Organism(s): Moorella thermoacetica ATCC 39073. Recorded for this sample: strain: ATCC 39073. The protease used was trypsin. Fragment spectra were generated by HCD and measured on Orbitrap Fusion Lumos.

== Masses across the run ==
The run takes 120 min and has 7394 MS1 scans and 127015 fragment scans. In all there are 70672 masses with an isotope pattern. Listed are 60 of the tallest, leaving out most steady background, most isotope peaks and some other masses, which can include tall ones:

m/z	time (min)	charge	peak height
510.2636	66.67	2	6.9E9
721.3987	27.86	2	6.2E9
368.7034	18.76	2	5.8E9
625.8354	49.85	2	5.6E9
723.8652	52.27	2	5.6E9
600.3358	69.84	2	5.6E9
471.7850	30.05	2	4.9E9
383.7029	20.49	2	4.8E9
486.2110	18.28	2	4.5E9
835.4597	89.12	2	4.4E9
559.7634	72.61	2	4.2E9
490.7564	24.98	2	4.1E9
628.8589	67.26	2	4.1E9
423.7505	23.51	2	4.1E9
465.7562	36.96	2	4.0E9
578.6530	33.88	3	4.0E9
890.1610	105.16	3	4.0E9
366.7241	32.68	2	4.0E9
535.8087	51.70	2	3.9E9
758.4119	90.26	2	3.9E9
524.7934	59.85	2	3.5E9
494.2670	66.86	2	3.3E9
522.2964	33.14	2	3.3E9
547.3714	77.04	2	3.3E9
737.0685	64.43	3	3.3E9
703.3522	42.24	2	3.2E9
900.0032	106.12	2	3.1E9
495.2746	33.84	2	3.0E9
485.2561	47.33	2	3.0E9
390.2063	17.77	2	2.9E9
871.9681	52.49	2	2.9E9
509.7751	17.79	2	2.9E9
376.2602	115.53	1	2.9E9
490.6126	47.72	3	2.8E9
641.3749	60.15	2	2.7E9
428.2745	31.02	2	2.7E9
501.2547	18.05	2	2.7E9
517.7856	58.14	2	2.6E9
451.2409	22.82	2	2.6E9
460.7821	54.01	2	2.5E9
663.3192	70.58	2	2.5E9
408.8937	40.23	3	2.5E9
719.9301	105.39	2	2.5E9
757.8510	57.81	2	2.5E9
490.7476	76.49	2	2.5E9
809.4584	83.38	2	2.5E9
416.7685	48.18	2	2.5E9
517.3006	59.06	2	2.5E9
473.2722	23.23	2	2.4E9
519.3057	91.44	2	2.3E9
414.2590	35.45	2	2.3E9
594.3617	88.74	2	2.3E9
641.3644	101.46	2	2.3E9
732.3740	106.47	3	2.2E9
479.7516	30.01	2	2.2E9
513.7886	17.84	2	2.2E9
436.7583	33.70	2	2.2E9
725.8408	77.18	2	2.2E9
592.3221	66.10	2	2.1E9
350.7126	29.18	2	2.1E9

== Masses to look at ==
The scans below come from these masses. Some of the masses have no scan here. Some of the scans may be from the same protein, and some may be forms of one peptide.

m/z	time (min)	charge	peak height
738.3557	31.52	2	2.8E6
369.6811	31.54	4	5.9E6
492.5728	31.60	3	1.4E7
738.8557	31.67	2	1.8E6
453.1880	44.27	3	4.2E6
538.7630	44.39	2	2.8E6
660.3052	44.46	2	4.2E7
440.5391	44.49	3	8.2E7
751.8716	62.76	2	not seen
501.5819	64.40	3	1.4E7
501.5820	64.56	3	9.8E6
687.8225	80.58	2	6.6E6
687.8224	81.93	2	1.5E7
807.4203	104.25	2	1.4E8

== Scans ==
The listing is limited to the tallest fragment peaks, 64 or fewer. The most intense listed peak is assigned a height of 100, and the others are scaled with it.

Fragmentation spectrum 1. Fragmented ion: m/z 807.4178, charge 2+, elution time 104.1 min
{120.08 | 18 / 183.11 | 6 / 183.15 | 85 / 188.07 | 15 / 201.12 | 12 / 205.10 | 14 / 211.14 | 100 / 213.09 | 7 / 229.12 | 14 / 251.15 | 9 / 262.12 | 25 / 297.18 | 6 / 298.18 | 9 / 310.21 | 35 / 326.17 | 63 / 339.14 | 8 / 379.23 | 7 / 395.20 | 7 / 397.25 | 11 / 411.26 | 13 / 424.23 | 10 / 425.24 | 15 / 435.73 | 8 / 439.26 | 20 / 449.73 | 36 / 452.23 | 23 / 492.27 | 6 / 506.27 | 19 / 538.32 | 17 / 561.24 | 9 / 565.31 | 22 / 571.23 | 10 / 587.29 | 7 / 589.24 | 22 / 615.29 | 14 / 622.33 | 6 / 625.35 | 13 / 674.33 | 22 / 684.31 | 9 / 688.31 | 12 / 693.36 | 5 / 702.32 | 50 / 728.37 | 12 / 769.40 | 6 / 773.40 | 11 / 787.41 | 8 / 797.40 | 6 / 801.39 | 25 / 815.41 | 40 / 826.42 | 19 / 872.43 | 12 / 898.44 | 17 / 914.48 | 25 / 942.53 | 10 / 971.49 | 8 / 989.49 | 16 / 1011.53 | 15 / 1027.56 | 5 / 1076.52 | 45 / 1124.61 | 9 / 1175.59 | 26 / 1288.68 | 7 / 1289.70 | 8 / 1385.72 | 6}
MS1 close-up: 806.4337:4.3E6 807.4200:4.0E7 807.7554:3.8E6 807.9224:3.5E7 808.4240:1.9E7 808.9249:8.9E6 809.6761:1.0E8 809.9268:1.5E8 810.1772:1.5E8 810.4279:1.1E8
Fragment matches:
y_1 205.10
y_2 262.12
y_7 769.40
y_8 826.42
y_10 1076.52
y_11 1175.59
y_12 1288.68
y_13 1385.72
y_13++ 693.36
b_2 229.12
b_3 326.17
b_4 439.26
b_5 538.32
b_10 989.49
a_2 201.12
a_3 298.18
a_4 411.26
int PLV 310.21
int GGSH 339.14
int GSHL 395.20
int PLVS 397.25
int DPLV 425.24
Ranking:
#1 IDPLVSYGGSHLIGW, probability 99%
From: 5-hydroxybenzimidazole synthase BzaA (bzaA, Q2RHR4)

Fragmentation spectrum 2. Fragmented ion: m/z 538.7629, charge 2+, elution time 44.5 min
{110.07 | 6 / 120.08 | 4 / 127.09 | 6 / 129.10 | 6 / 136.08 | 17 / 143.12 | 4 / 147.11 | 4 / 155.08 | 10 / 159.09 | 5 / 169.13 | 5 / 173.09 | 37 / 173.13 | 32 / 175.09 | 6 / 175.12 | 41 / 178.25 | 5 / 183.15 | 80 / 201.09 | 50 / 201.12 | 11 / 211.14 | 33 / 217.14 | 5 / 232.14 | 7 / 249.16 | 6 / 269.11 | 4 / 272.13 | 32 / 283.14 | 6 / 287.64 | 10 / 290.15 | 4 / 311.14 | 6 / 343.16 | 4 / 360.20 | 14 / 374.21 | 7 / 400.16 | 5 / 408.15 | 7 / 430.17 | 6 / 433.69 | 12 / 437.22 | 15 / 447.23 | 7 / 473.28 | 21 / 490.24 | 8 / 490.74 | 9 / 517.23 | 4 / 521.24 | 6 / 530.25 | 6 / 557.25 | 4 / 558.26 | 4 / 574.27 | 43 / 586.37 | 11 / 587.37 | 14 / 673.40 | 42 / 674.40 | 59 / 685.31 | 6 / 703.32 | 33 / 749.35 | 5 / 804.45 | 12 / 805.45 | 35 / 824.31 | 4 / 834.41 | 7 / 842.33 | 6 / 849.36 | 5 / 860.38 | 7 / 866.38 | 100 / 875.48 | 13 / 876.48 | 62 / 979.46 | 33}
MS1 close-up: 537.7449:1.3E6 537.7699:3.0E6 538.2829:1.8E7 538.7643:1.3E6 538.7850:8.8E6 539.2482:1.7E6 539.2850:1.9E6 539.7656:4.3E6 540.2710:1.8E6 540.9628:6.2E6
Fragment matches:
y_1 175.12
y_2 290.15
y_3 437.22
y_4 574.27
y_4++ 287.64
y_5 703.32
y_6 866.38
y_6++ 433.69
y_7 979.46
y_7++ 490.24
b_2 211.14
b_3 374.21
y_4-NH3 557.25
y_5-H2O 685.31
y_5-H2O++ 343.16
y_6-NH3 849.36
a_2 183.15
prec-NH3++ 530.25
int HFD 400.16
imm(H) 110.07
imm(F) 120.08
imm(Y) 136.08
y_7++ M+1 490.74
Ranking:
#1 PLYEHFDR, probability 99%
From: 5-hydroxybenzimidazole synthase BzaA (bzaA, Q2RHR4)

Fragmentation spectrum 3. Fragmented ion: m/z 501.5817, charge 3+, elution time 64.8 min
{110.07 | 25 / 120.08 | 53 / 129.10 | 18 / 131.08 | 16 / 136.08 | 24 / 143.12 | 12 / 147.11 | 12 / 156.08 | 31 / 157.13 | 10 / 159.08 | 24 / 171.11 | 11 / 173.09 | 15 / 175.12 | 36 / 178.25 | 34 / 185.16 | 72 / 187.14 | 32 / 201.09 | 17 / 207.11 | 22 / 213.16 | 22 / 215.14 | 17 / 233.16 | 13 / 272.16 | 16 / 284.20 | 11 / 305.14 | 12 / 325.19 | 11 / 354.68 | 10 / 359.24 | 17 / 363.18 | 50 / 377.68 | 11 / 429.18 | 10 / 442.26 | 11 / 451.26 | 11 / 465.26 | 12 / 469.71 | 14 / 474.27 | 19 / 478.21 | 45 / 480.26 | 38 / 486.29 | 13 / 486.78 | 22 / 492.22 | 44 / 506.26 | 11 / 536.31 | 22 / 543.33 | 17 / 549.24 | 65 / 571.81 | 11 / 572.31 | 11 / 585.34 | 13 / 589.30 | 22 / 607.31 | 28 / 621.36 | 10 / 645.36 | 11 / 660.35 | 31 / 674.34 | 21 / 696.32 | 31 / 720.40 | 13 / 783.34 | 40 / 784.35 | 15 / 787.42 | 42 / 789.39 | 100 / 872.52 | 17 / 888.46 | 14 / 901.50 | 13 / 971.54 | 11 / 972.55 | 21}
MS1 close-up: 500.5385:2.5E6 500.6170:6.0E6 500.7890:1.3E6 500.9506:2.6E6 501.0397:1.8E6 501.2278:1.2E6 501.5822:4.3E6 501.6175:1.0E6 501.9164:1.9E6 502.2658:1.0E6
Fragment matches:
y_1 175.12
y_3 363.18
y_4 478.21
y_5 549.24
y_6 696.32
y_7 783.34
b_4 506.26
b_5 607.31
b_6 720.40
b_5-H2O 589.30
imm(F) 120.08
imm(Y) 136.08
Ranking:
#1 KYDVTISFADGMR, probability 99%
From: 5-hydroxybenzimidazole synthase BzaA (bzaA, Q2RHR4)

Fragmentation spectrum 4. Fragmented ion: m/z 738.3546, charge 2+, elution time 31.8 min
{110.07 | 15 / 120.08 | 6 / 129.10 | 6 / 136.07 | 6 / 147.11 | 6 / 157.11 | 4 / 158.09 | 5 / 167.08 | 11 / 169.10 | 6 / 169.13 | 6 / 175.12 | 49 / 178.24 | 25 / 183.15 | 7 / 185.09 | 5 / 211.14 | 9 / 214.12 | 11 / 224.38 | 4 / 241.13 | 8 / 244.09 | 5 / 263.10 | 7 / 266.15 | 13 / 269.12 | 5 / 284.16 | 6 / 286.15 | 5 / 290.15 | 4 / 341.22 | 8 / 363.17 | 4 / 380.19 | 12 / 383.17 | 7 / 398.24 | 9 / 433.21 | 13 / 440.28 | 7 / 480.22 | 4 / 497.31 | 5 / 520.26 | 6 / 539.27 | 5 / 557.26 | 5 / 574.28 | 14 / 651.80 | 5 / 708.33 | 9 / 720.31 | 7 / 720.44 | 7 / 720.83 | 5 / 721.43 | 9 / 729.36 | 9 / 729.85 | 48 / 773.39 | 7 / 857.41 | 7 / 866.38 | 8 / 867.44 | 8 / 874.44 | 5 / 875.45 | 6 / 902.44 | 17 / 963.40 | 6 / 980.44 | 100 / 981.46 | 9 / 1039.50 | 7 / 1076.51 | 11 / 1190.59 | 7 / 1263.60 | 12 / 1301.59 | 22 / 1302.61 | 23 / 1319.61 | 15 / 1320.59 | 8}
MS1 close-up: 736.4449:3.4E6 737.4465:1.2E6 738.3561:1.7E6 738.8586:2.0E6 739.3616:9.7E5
Against scan 2, this peptide measures about 399.18 Da heavier. Recurring here: that scan's y_1, y_2, y_4 and y_6. Moved by the same mass: scan 2's b_3 to 773.39 (b_6 here).
Fragment matches:
y_1 175.12
y_2 290.15
y_4 574.28
y_6 866.38
y_8 1076.51
y_10 1319.61
b_2 286.15
b_6 773.39
b_7 902.44
b_8 1039.50
b_8++ 520.26
b_10 1301.59
y_1-H2O 157.11
y_1-NH3 158.09
y_10-NH3++ 651.80
b_2-NH3 269.12
b_3-NH3 383.17
b_4-NH3 480.22
a_7 874.44
prec-H2O++ 729.36
prec-NH3++ 729.85
imm(H) 110.07
imm(F) 120.08
imm(Y) 136.07
Ranking:
#1 RENPLYEHFDR, probability 99%
From: 5-hydroxybenzimidazole synthase BzaA (bzaA, Q2RHR4)

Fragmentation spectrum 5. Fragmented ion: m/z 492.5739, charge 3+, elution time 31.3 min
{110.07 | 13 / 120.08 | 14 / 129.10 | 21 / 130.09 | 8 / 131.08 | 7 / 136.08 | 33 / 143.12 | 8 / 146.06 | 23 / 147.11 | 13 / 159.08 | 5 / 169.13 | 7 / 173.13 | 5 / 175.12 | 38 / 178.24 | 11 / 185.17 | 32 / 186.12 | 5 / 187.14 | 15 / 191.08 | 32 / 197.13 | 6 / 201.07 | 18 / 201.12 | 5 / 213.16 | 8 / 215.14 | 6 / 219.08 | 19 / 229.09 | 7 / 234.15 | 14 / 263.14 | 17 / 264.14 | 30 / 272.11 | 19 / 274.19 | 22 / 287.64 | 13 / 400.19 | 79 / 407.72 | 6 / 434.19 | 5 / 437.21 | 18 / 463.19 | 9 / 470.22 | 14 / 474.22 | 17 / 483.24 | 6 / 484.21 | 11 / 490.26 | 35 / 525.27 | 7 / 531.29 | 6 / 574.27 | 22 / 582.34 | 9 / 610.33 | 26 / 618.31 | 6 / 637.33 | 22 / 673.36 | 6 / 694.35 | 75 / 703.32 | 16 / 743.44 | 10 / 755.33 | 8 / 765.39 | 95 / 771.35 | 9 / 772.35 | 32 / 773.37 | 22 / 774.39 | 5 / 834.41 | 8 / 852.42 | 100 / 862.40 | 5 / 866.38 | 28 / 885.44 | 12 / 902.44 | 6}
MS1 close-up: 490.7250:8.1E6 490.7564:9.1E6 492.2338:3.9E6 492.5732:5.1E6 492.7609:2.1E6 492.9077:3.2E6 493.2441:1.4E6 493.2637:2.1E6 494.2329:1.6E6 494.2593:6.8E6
The same neutral mass as scan 4, at another charge and at about the same time. Recurring here: scan 4's b_7, y_1, y_4 and y_6.
Fragment matches:
y_1 175.12
y_3 437.21
y_4 574.27
y_4++ 287.64
y_5 703.32
y_6 866.38
b_3 400.19
b_5 610.33
b_7 902.44
a_5 582.34
imm(H) 110.07
imm(F) 120.08
imm(Y) 136.08
Ranking:
#1 RENPLYEHFDR, probability 99%
From: 5-hydroxybenzimidazole synthase BzaA (bzaA, Q2RHR4)

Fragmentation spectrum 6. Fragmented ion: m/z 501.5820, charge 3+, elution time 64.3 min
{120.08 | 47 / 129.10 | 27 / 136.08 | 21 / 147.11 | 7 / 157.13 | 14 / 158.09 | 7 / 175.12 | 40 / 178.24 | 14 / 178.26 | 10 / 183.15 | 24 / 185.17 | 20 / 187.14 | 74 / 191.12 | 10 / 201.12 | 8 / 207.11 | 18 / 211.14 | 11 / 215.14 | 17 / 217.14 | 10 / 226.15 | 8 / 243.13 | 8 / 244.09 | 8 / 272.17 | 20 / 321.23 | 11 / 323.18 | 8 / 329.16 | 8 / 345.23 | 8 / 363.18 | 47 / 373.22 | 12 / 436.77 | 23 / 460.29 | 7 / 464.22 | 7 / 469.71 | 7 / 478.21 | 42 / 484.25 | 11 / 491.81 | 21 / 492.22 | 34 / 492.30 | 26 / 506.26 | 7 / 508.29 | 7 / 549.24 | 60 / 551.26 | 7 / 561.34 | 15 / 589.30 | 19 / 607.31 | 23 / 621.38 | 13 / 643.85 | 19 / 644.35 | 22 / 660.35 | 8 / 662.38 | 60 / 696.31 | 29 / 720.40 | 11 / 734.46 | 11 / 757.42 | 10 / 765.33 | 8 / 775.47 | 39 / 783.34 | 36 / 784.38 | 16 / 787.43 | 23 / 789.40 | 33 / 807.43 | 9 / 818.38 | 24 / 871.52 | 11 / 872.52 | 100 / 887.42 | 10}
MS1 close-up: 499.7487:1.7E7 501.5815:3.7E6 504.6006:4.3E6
The same precursor as scan 3. Recurring here: scan 3's b_5, b_6, y_1, y_3, y_4, y_5, y_6 and y_7.
Fragment matches:
y_1 175.12
y_3 363.18
y_4 478.21
y_5 549.24
y_6 696.31
y_7 783.34
b_4 506.26
b_5 607.31
b_6 720.40
b_7 807.43
y_1-NH3 158.09
y_7-H2O 765.33
b_5-H2O 589.30
imm(F) 120.08
imm(Y) 136.08
Ranking:
#1 KYDVTISFADGMR, probability 99%
From: 5-hydroxybenzimidazole synthase BzaA (bzaA, Q2RHR4)

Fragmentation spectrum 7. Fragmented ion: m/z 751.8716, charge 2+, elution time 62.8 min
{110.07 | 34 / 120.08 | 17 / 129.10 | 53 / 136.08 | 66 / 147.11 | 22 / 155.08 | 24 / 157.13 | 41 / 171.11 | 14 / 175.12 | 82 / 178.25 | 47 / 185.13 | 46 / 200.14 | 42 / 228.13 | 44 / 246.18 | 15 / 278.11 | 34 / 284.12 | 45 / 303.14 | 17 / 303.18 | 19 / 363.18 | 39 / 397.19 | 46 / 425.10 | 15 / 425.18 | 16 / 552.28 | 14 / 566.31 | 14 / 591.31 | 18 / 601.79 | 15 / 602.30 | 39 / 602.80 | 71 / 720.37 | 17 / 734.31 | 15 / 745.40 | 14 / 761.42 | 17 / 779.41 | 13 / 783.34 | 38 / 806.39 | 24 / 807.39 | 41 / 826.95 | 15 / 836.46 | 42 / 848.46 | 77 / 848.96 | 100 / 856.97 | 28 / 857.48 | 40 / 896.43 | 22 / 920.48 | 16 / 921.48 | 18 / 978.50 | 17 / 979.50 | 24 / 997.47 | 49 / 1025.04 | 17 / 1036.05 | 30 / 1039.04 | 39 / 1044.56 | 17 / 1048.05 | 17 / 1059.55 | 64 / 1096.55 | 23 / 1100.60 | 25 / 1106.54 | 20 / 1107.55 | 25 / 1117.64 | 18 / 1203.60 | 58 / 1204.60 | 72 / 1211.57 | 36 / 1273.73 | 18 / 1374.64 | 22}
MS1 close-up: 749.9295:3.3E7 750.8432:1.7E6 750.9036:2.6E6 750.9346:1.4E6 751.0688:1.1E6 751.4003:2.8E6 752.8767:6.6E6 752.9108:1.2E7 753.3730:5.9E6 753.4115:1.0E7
The same neutral mass as scan 6, in a different charge state. The peaks in common include that scan's y_1, y_3 and y_7.
Fragment matches:
y_1 175.12
y_3 363.18
y_7 783.34
y_8 896.43
y_9 997.47
y_10 1096.55
y_11 1211.57
y_12 1374.64
imm(F) 120.08
imm(Y) 136.08
Ranking:
#1 KYDVTISFADGMR, probability 99%
From: 5-hydroxybenzimidazole synthase BzaA (bzaA, Q2RHR4)

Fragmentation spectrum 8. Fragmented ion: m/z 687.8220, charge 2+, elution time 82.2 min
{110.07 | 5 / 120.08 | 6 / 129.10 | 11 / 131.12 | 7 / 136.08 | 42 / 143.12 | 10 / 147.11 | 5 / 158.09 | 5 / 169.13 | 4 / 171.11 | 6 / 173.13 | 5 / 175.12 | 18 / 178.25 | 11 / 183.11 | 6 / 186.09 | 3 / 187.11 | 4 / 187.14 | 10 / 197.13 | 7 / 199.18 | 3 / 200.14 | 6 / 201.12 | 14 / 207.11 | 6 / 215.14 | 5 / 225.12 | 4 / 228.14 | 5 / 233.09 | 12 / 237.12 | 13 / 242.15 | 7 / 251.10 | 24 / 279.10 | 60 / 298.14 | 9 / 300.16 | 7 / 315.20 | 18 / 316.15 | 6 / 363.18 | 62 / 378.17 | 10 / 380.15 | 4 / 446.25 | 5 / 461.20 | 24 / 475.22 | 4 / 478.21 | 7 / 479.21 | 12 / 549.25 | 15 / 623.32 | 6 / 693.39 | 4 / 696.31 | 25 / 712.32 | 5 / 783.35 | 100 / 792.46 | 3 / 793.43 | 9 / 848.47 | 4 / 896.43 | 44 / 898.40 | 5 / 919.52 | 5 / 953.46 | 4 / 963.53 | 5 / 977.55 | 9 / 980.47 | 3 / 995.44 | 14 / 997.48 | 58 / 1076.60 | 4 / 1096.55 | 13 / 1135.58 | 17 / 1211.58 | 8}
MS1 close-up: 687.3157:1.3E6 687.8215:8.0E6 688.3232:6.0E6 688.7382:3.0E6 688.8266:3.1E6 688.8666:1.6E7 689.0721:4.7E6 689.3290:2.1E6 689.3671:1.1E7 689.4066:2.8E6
Against scan 3, this peptide measures about 128.09 Da lighter. Recurring here: scan 3's y_1, y_3, y_4, y_5, y_6 and y_7. Moved by the same mass: that scan's b_4 to 378.17 (b_3 here), b_5 to 479.21 (b_4 here).
Fragment matches:
y_1 175.12
y_3 363.18
y_4 478.21
y_5 549.25
y_6 696.31
y_7 783.35
y_8 896.43
y_9 997.48
y_10 1096.55
y_11 1211.58
b_2 279.10
b_3 378.17
b_4 479.21
y_1-NH3 158.09
b_4-H2O 461.20
a_2 251.10
int VT-CO 173.13
int VT-H2O 183.11
int TI-CO 187.14
int TI-H2O 197.13
int VT 201.12
int TI 215.14
int DVT-H2O 298.14
int DVT 316.15
imm(F) 120.08
imm(Y) 136.08
Ranking:
#1 YDVTISFADGMR, probability 99%
From: 5-hydroxybenzimidazole synthase BzaA (bzaA, Q2RHR4)

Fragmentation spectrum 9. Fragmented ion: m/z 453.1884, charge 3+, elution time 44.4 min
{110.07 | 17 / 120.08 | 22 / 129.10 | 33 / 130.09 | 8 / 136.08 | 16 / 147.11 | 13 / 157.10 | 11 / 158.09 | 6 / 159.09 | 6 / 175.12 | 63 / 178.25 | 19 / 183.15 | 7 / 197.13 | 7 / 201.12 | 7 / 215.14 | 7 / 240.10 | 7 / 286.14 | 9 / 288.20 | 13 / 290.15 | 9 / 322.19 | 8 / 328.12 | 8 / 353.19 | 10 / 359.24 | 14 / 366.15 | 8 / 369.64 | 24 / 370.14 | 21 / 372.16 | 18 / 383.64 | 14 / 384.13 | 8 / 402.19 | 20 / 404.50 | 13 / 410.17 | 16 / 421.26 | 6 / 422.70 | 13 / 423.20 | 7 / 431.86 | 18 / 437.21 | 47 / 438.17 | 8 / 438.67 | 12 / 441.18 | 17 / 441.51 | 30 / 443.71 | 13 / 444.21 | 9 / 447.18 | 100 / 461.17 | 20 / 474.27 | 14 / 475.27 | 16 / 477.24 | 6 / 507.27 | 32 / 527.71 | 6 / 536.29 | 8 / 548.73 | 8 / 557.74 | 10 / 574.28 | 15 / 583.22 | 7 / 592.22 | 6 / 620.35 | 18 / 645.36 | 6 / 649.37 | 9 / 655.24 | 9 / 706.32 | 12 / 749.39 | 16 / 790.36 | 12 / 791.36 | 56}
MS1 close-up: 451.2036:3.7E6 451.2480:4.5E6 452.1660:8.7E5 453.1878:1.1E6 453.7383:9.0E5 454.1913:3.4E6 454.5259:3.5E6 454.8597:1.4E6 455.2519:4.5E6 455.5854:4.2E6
Compared with scan 4, the neutral mass is about 118.15 Da lighter. Shared peaks include scan 4's y_1, y_2 and y_4. Moved by the same mass, divided by the ion's charge: that scan's b_8++ to 461.17 (b_7++ here).
Fragment matches:
y_1 175.12
y_2 290.15
y_3 437.21
y_4 574.28
y_8++ 557.74
y_8+++ 372.16
y_9+++ 410.17
b_7++ 461.17
b_9++ 592.22
y_1-NH3 158.09
y_8-H2O++ 548.73
b_9-H2O++ 583.22
prec-H2O+++ 447.18
imm(H) 110.07
imm(F) 120.08
imm(Y) 136.08
Ranking:
#1 ENPLYEHFDR with a calcium ion in place of two protons (+37.947 Da); the site is not settled, probability 90%
From: 5-hydroxybenzimidazole synthase BzaA (bzaA, Q2RHR4)

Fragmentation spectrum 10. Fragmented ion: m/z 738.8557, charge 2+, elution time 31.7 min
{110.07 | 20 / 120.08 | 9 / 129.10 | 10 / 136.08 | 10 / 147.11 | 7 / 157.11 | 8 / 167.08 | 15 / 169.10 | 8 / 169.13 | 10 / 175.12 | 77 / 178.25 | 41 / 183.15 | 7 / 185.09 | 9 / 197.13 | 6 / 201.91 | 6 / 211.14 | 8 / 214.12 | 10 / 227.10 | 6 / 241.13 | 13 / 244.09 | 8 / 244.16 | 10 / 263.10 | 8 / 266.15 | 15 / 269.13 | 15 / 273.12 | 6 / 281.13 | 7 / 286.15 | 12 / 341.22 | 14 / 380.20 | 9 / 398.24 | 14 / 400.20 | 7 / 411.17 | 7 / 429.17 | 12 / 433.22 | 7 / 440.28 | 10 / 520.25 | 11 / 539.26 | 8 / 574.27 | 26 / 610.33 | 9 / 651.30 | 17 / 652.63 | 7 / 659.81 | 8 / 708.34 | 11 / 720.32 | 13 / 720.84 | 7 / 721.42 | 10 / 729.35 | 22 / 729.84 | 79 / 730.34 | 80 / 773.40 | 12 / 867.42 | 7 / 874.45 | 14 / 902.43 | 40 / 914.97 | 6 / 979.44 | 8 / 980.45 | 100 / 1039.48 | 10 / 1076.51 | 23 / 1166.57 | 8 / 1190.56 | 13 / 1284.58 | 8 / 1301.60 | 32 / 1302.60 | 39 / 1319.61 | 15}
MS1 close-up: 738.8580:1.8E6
Fragment matches:
y_1 175.12
y_4 574.27
y_8 1076.51
y_9 1190.56
y_10 1319.61
b_2 286.15
b_3 400.20
b_5 610.33
b_6 773.40
b_7 902.43
b_8 1039.48
b_8++ 520.25
b_10 1301.60
b_10++ 651.30
y_1-H2O 157.11
y_2-NH3 273.12
y_10-NH3 1302.60
b_2-NH3 269.13
b_10-NH3 1284.58
a_7 874.45
prec-H2O++ 729.35
prec-NH3++ 729.84
int PL-CO 183.15
int PL 211.14
int EN 244.09
int FD 263.10
imm(H) 110.07
imm(F) 120.08
imm(Y) 136.08
prec-NH3++ M+1 730.34
Ranking:
#1 RENPLYEHFDR isolated at M+1, probability 99%
From: 5-hydroxybenzimidazole synthase BzaA (bzaA, Q2RHR4)

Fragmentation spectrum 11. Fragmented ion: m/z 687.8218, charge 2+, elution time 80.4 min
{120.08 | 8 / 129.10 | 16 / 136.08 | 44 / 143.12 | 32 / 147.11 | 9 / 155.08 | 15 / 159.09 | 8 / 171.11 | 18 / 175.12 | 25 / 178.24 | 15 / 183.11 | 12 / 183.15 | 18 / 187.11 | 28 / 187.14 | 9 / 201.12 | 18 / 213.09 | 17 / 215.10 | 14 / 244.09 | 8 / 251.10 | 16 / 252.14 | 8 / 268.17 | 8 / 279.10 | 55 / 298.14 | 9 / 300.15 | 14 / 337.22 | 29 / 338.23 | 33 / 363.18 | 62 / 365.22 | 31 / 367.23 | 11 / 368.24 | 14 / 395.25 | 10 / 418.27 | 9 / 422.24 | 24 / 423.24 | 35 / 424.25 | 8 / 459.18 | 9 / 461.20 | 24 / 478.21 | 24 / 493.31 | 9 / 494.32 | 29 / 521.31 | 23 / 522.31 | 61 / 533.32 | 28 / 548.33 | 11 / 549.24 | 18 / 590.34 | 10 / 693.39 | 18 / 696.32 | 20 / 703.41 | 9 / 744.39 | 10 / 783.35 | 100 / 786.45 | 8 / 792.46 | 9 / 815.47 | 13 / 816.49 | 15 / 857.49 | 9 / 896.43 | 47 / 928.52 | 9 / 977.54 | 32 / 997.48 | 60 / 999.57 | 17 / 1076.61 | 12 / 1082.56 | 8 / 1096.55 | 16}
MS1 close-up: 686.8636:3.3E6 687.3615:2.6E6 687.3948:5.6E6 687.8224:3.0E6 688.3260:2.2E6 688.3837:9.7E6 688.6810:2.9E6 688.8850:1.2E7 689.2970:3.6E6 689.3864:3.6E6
Same precursor as scan 8, but 2 min earlier. The peaks in common include scan 8's y_3, y_4, y_5, y_6, y_7, y_8, y_9 and y_10.
Fragment matches:
y_1 175.12
y_3 363.18
y_4 478.21
y_5 549.24
y_6 696.32
y_7 783.35
y_8 896.43
y_9 997.48
y_10 1096.55
b_2 279.10
b_4-H2O 461.20
a_2 251.10
int ADG 244.09
imm(F) 120.08
imm(Y) 136.08
Ranking:
#1 YDVTISFADGMR, probability 99%
From: 5-hydroxybenzimidazole synthase BzaA (bzaA, Q2RHR4)

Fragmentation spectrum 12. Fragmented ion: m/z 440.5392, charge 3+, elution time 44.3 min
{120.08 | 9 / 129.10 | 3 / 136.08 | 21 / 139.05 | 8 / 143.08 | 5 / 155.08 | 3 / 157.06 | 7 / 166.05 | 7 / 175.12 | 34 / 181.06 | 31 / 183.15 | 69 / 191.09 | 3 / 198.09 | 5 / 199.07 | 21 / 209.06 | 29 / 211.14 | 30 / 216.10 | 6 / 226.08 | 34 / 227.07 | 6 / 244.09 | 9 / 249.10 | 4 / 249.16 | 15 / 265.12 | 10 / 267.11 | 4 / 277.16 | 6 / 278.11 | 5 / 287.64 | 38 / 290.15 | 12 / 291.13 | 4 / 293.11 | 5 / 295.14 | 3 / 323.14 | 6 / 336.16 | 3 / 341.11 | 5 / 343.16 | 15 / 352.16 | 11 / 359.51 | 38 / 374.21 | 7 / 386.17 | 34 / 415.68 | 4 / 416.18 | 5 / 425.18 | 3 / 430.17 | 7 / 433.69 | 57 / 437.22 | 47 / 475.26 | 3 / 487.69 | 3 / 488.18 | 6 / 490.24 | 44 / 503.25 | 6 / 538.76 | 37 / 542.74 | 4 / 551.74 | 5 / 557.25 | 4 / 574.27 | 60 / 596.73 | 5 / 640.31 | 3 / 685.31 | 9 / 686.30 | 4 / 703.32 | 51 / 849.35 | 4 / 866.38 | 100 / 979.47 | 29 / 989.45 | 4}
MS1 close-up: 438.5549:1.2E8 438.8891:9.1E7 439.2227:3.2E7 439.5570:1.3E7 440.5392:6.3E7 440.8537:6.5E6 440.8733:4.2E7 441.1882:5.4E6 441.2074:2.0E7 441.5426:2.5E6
Against scan 9, the neutral mass is about 37.95 Da lighter. The peaks in common include that scan's y_1, y_2, y_3 and y_4. Moved by the same mass, divided by the ion's charge: that scan's y_8++ to 538.76, y_8+++ to 359.51.
Fragment matches:
y_1 175.12
y_2 290.15
y_3 437.22
y_4 574.27
y_4++ 287.64
y_5 703.32
y_5++ 352.16
y_6 866.38
y_6++ 433.69
y_7 979.47
y_7++ 490.24
y_8++ 538.76
y_8+++ 359.51
b_2 244.09
y_4-NH3 557.25
y_5-H2O 685.31
y_5-H2O++ 343.16
y_6-NH3 849.35
y_6-NH3++ 425.18
b_2-H2O 226.08
b_2-NH3 227.07
b_3-H2O 323.14
a_2 216.10
int PL-CO 183.15
int PL 211.14
int EH-H2O 249.10
int LY-CO 249.16
int YE-CO 265.12
int EH 267.11
int LY 277.16
int YE 293.11
int PLY 374.21
int YEH 430.17
int PLYE 503.25
int PLYEH 640.31
imm(F) 120.08
imm(Y) 136.08
Ranking:
#1 ENPLYEHFDR, probability 99%
From: 5-hydroxybenzimidazole synthase BzaA (bzaA, Q2RHR4)

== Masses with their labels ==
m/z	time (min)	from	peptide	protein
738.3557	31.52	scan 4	RENPLYEHFDR	bzaA
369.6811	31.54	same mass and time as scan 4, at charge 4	RENPLYEHFDR	bzaA
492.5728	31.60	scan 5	RENPLYEHFDR	bzaA
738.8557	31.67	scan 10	RENPLYEHFDR isolated at M+1	bzaA
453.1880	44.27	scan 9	ENPLYEHFDR + a calcium ion in place of two protons (+37.947 Da) (site open)	bzaA
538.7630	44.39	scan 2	PLYEHFDR	bzaA
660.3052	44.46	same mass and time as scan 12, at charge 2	ENPLYEHFDR	bzaA
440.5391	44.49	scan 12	ENPLYEHFDR	bzaA
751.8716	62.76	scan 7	KYDVTISFADGMR	bzaA
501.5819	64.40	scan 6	KYDVTISFADGMR	bzaA
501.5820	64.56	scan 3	KYDVTISFADGMR	bzaA
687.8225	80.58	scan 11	YDVTISFADGMR	bzaA
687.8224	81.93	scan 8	YDVTISFADGMR	bzaA
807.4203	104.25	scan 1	IDPLVSYGGSHLIGW	bzaA

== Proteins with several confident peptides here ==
- Scans 1, 2, 3, 4, 5, 6, 7, 8, 9, 10, 11 and 12: 6 peptides of 5-hydroxybenzimidazole synthase BzaA (bzaA, Q2RHR4). These scans cover residues 180-194, 200-210 and 217-229 of its 432 residues.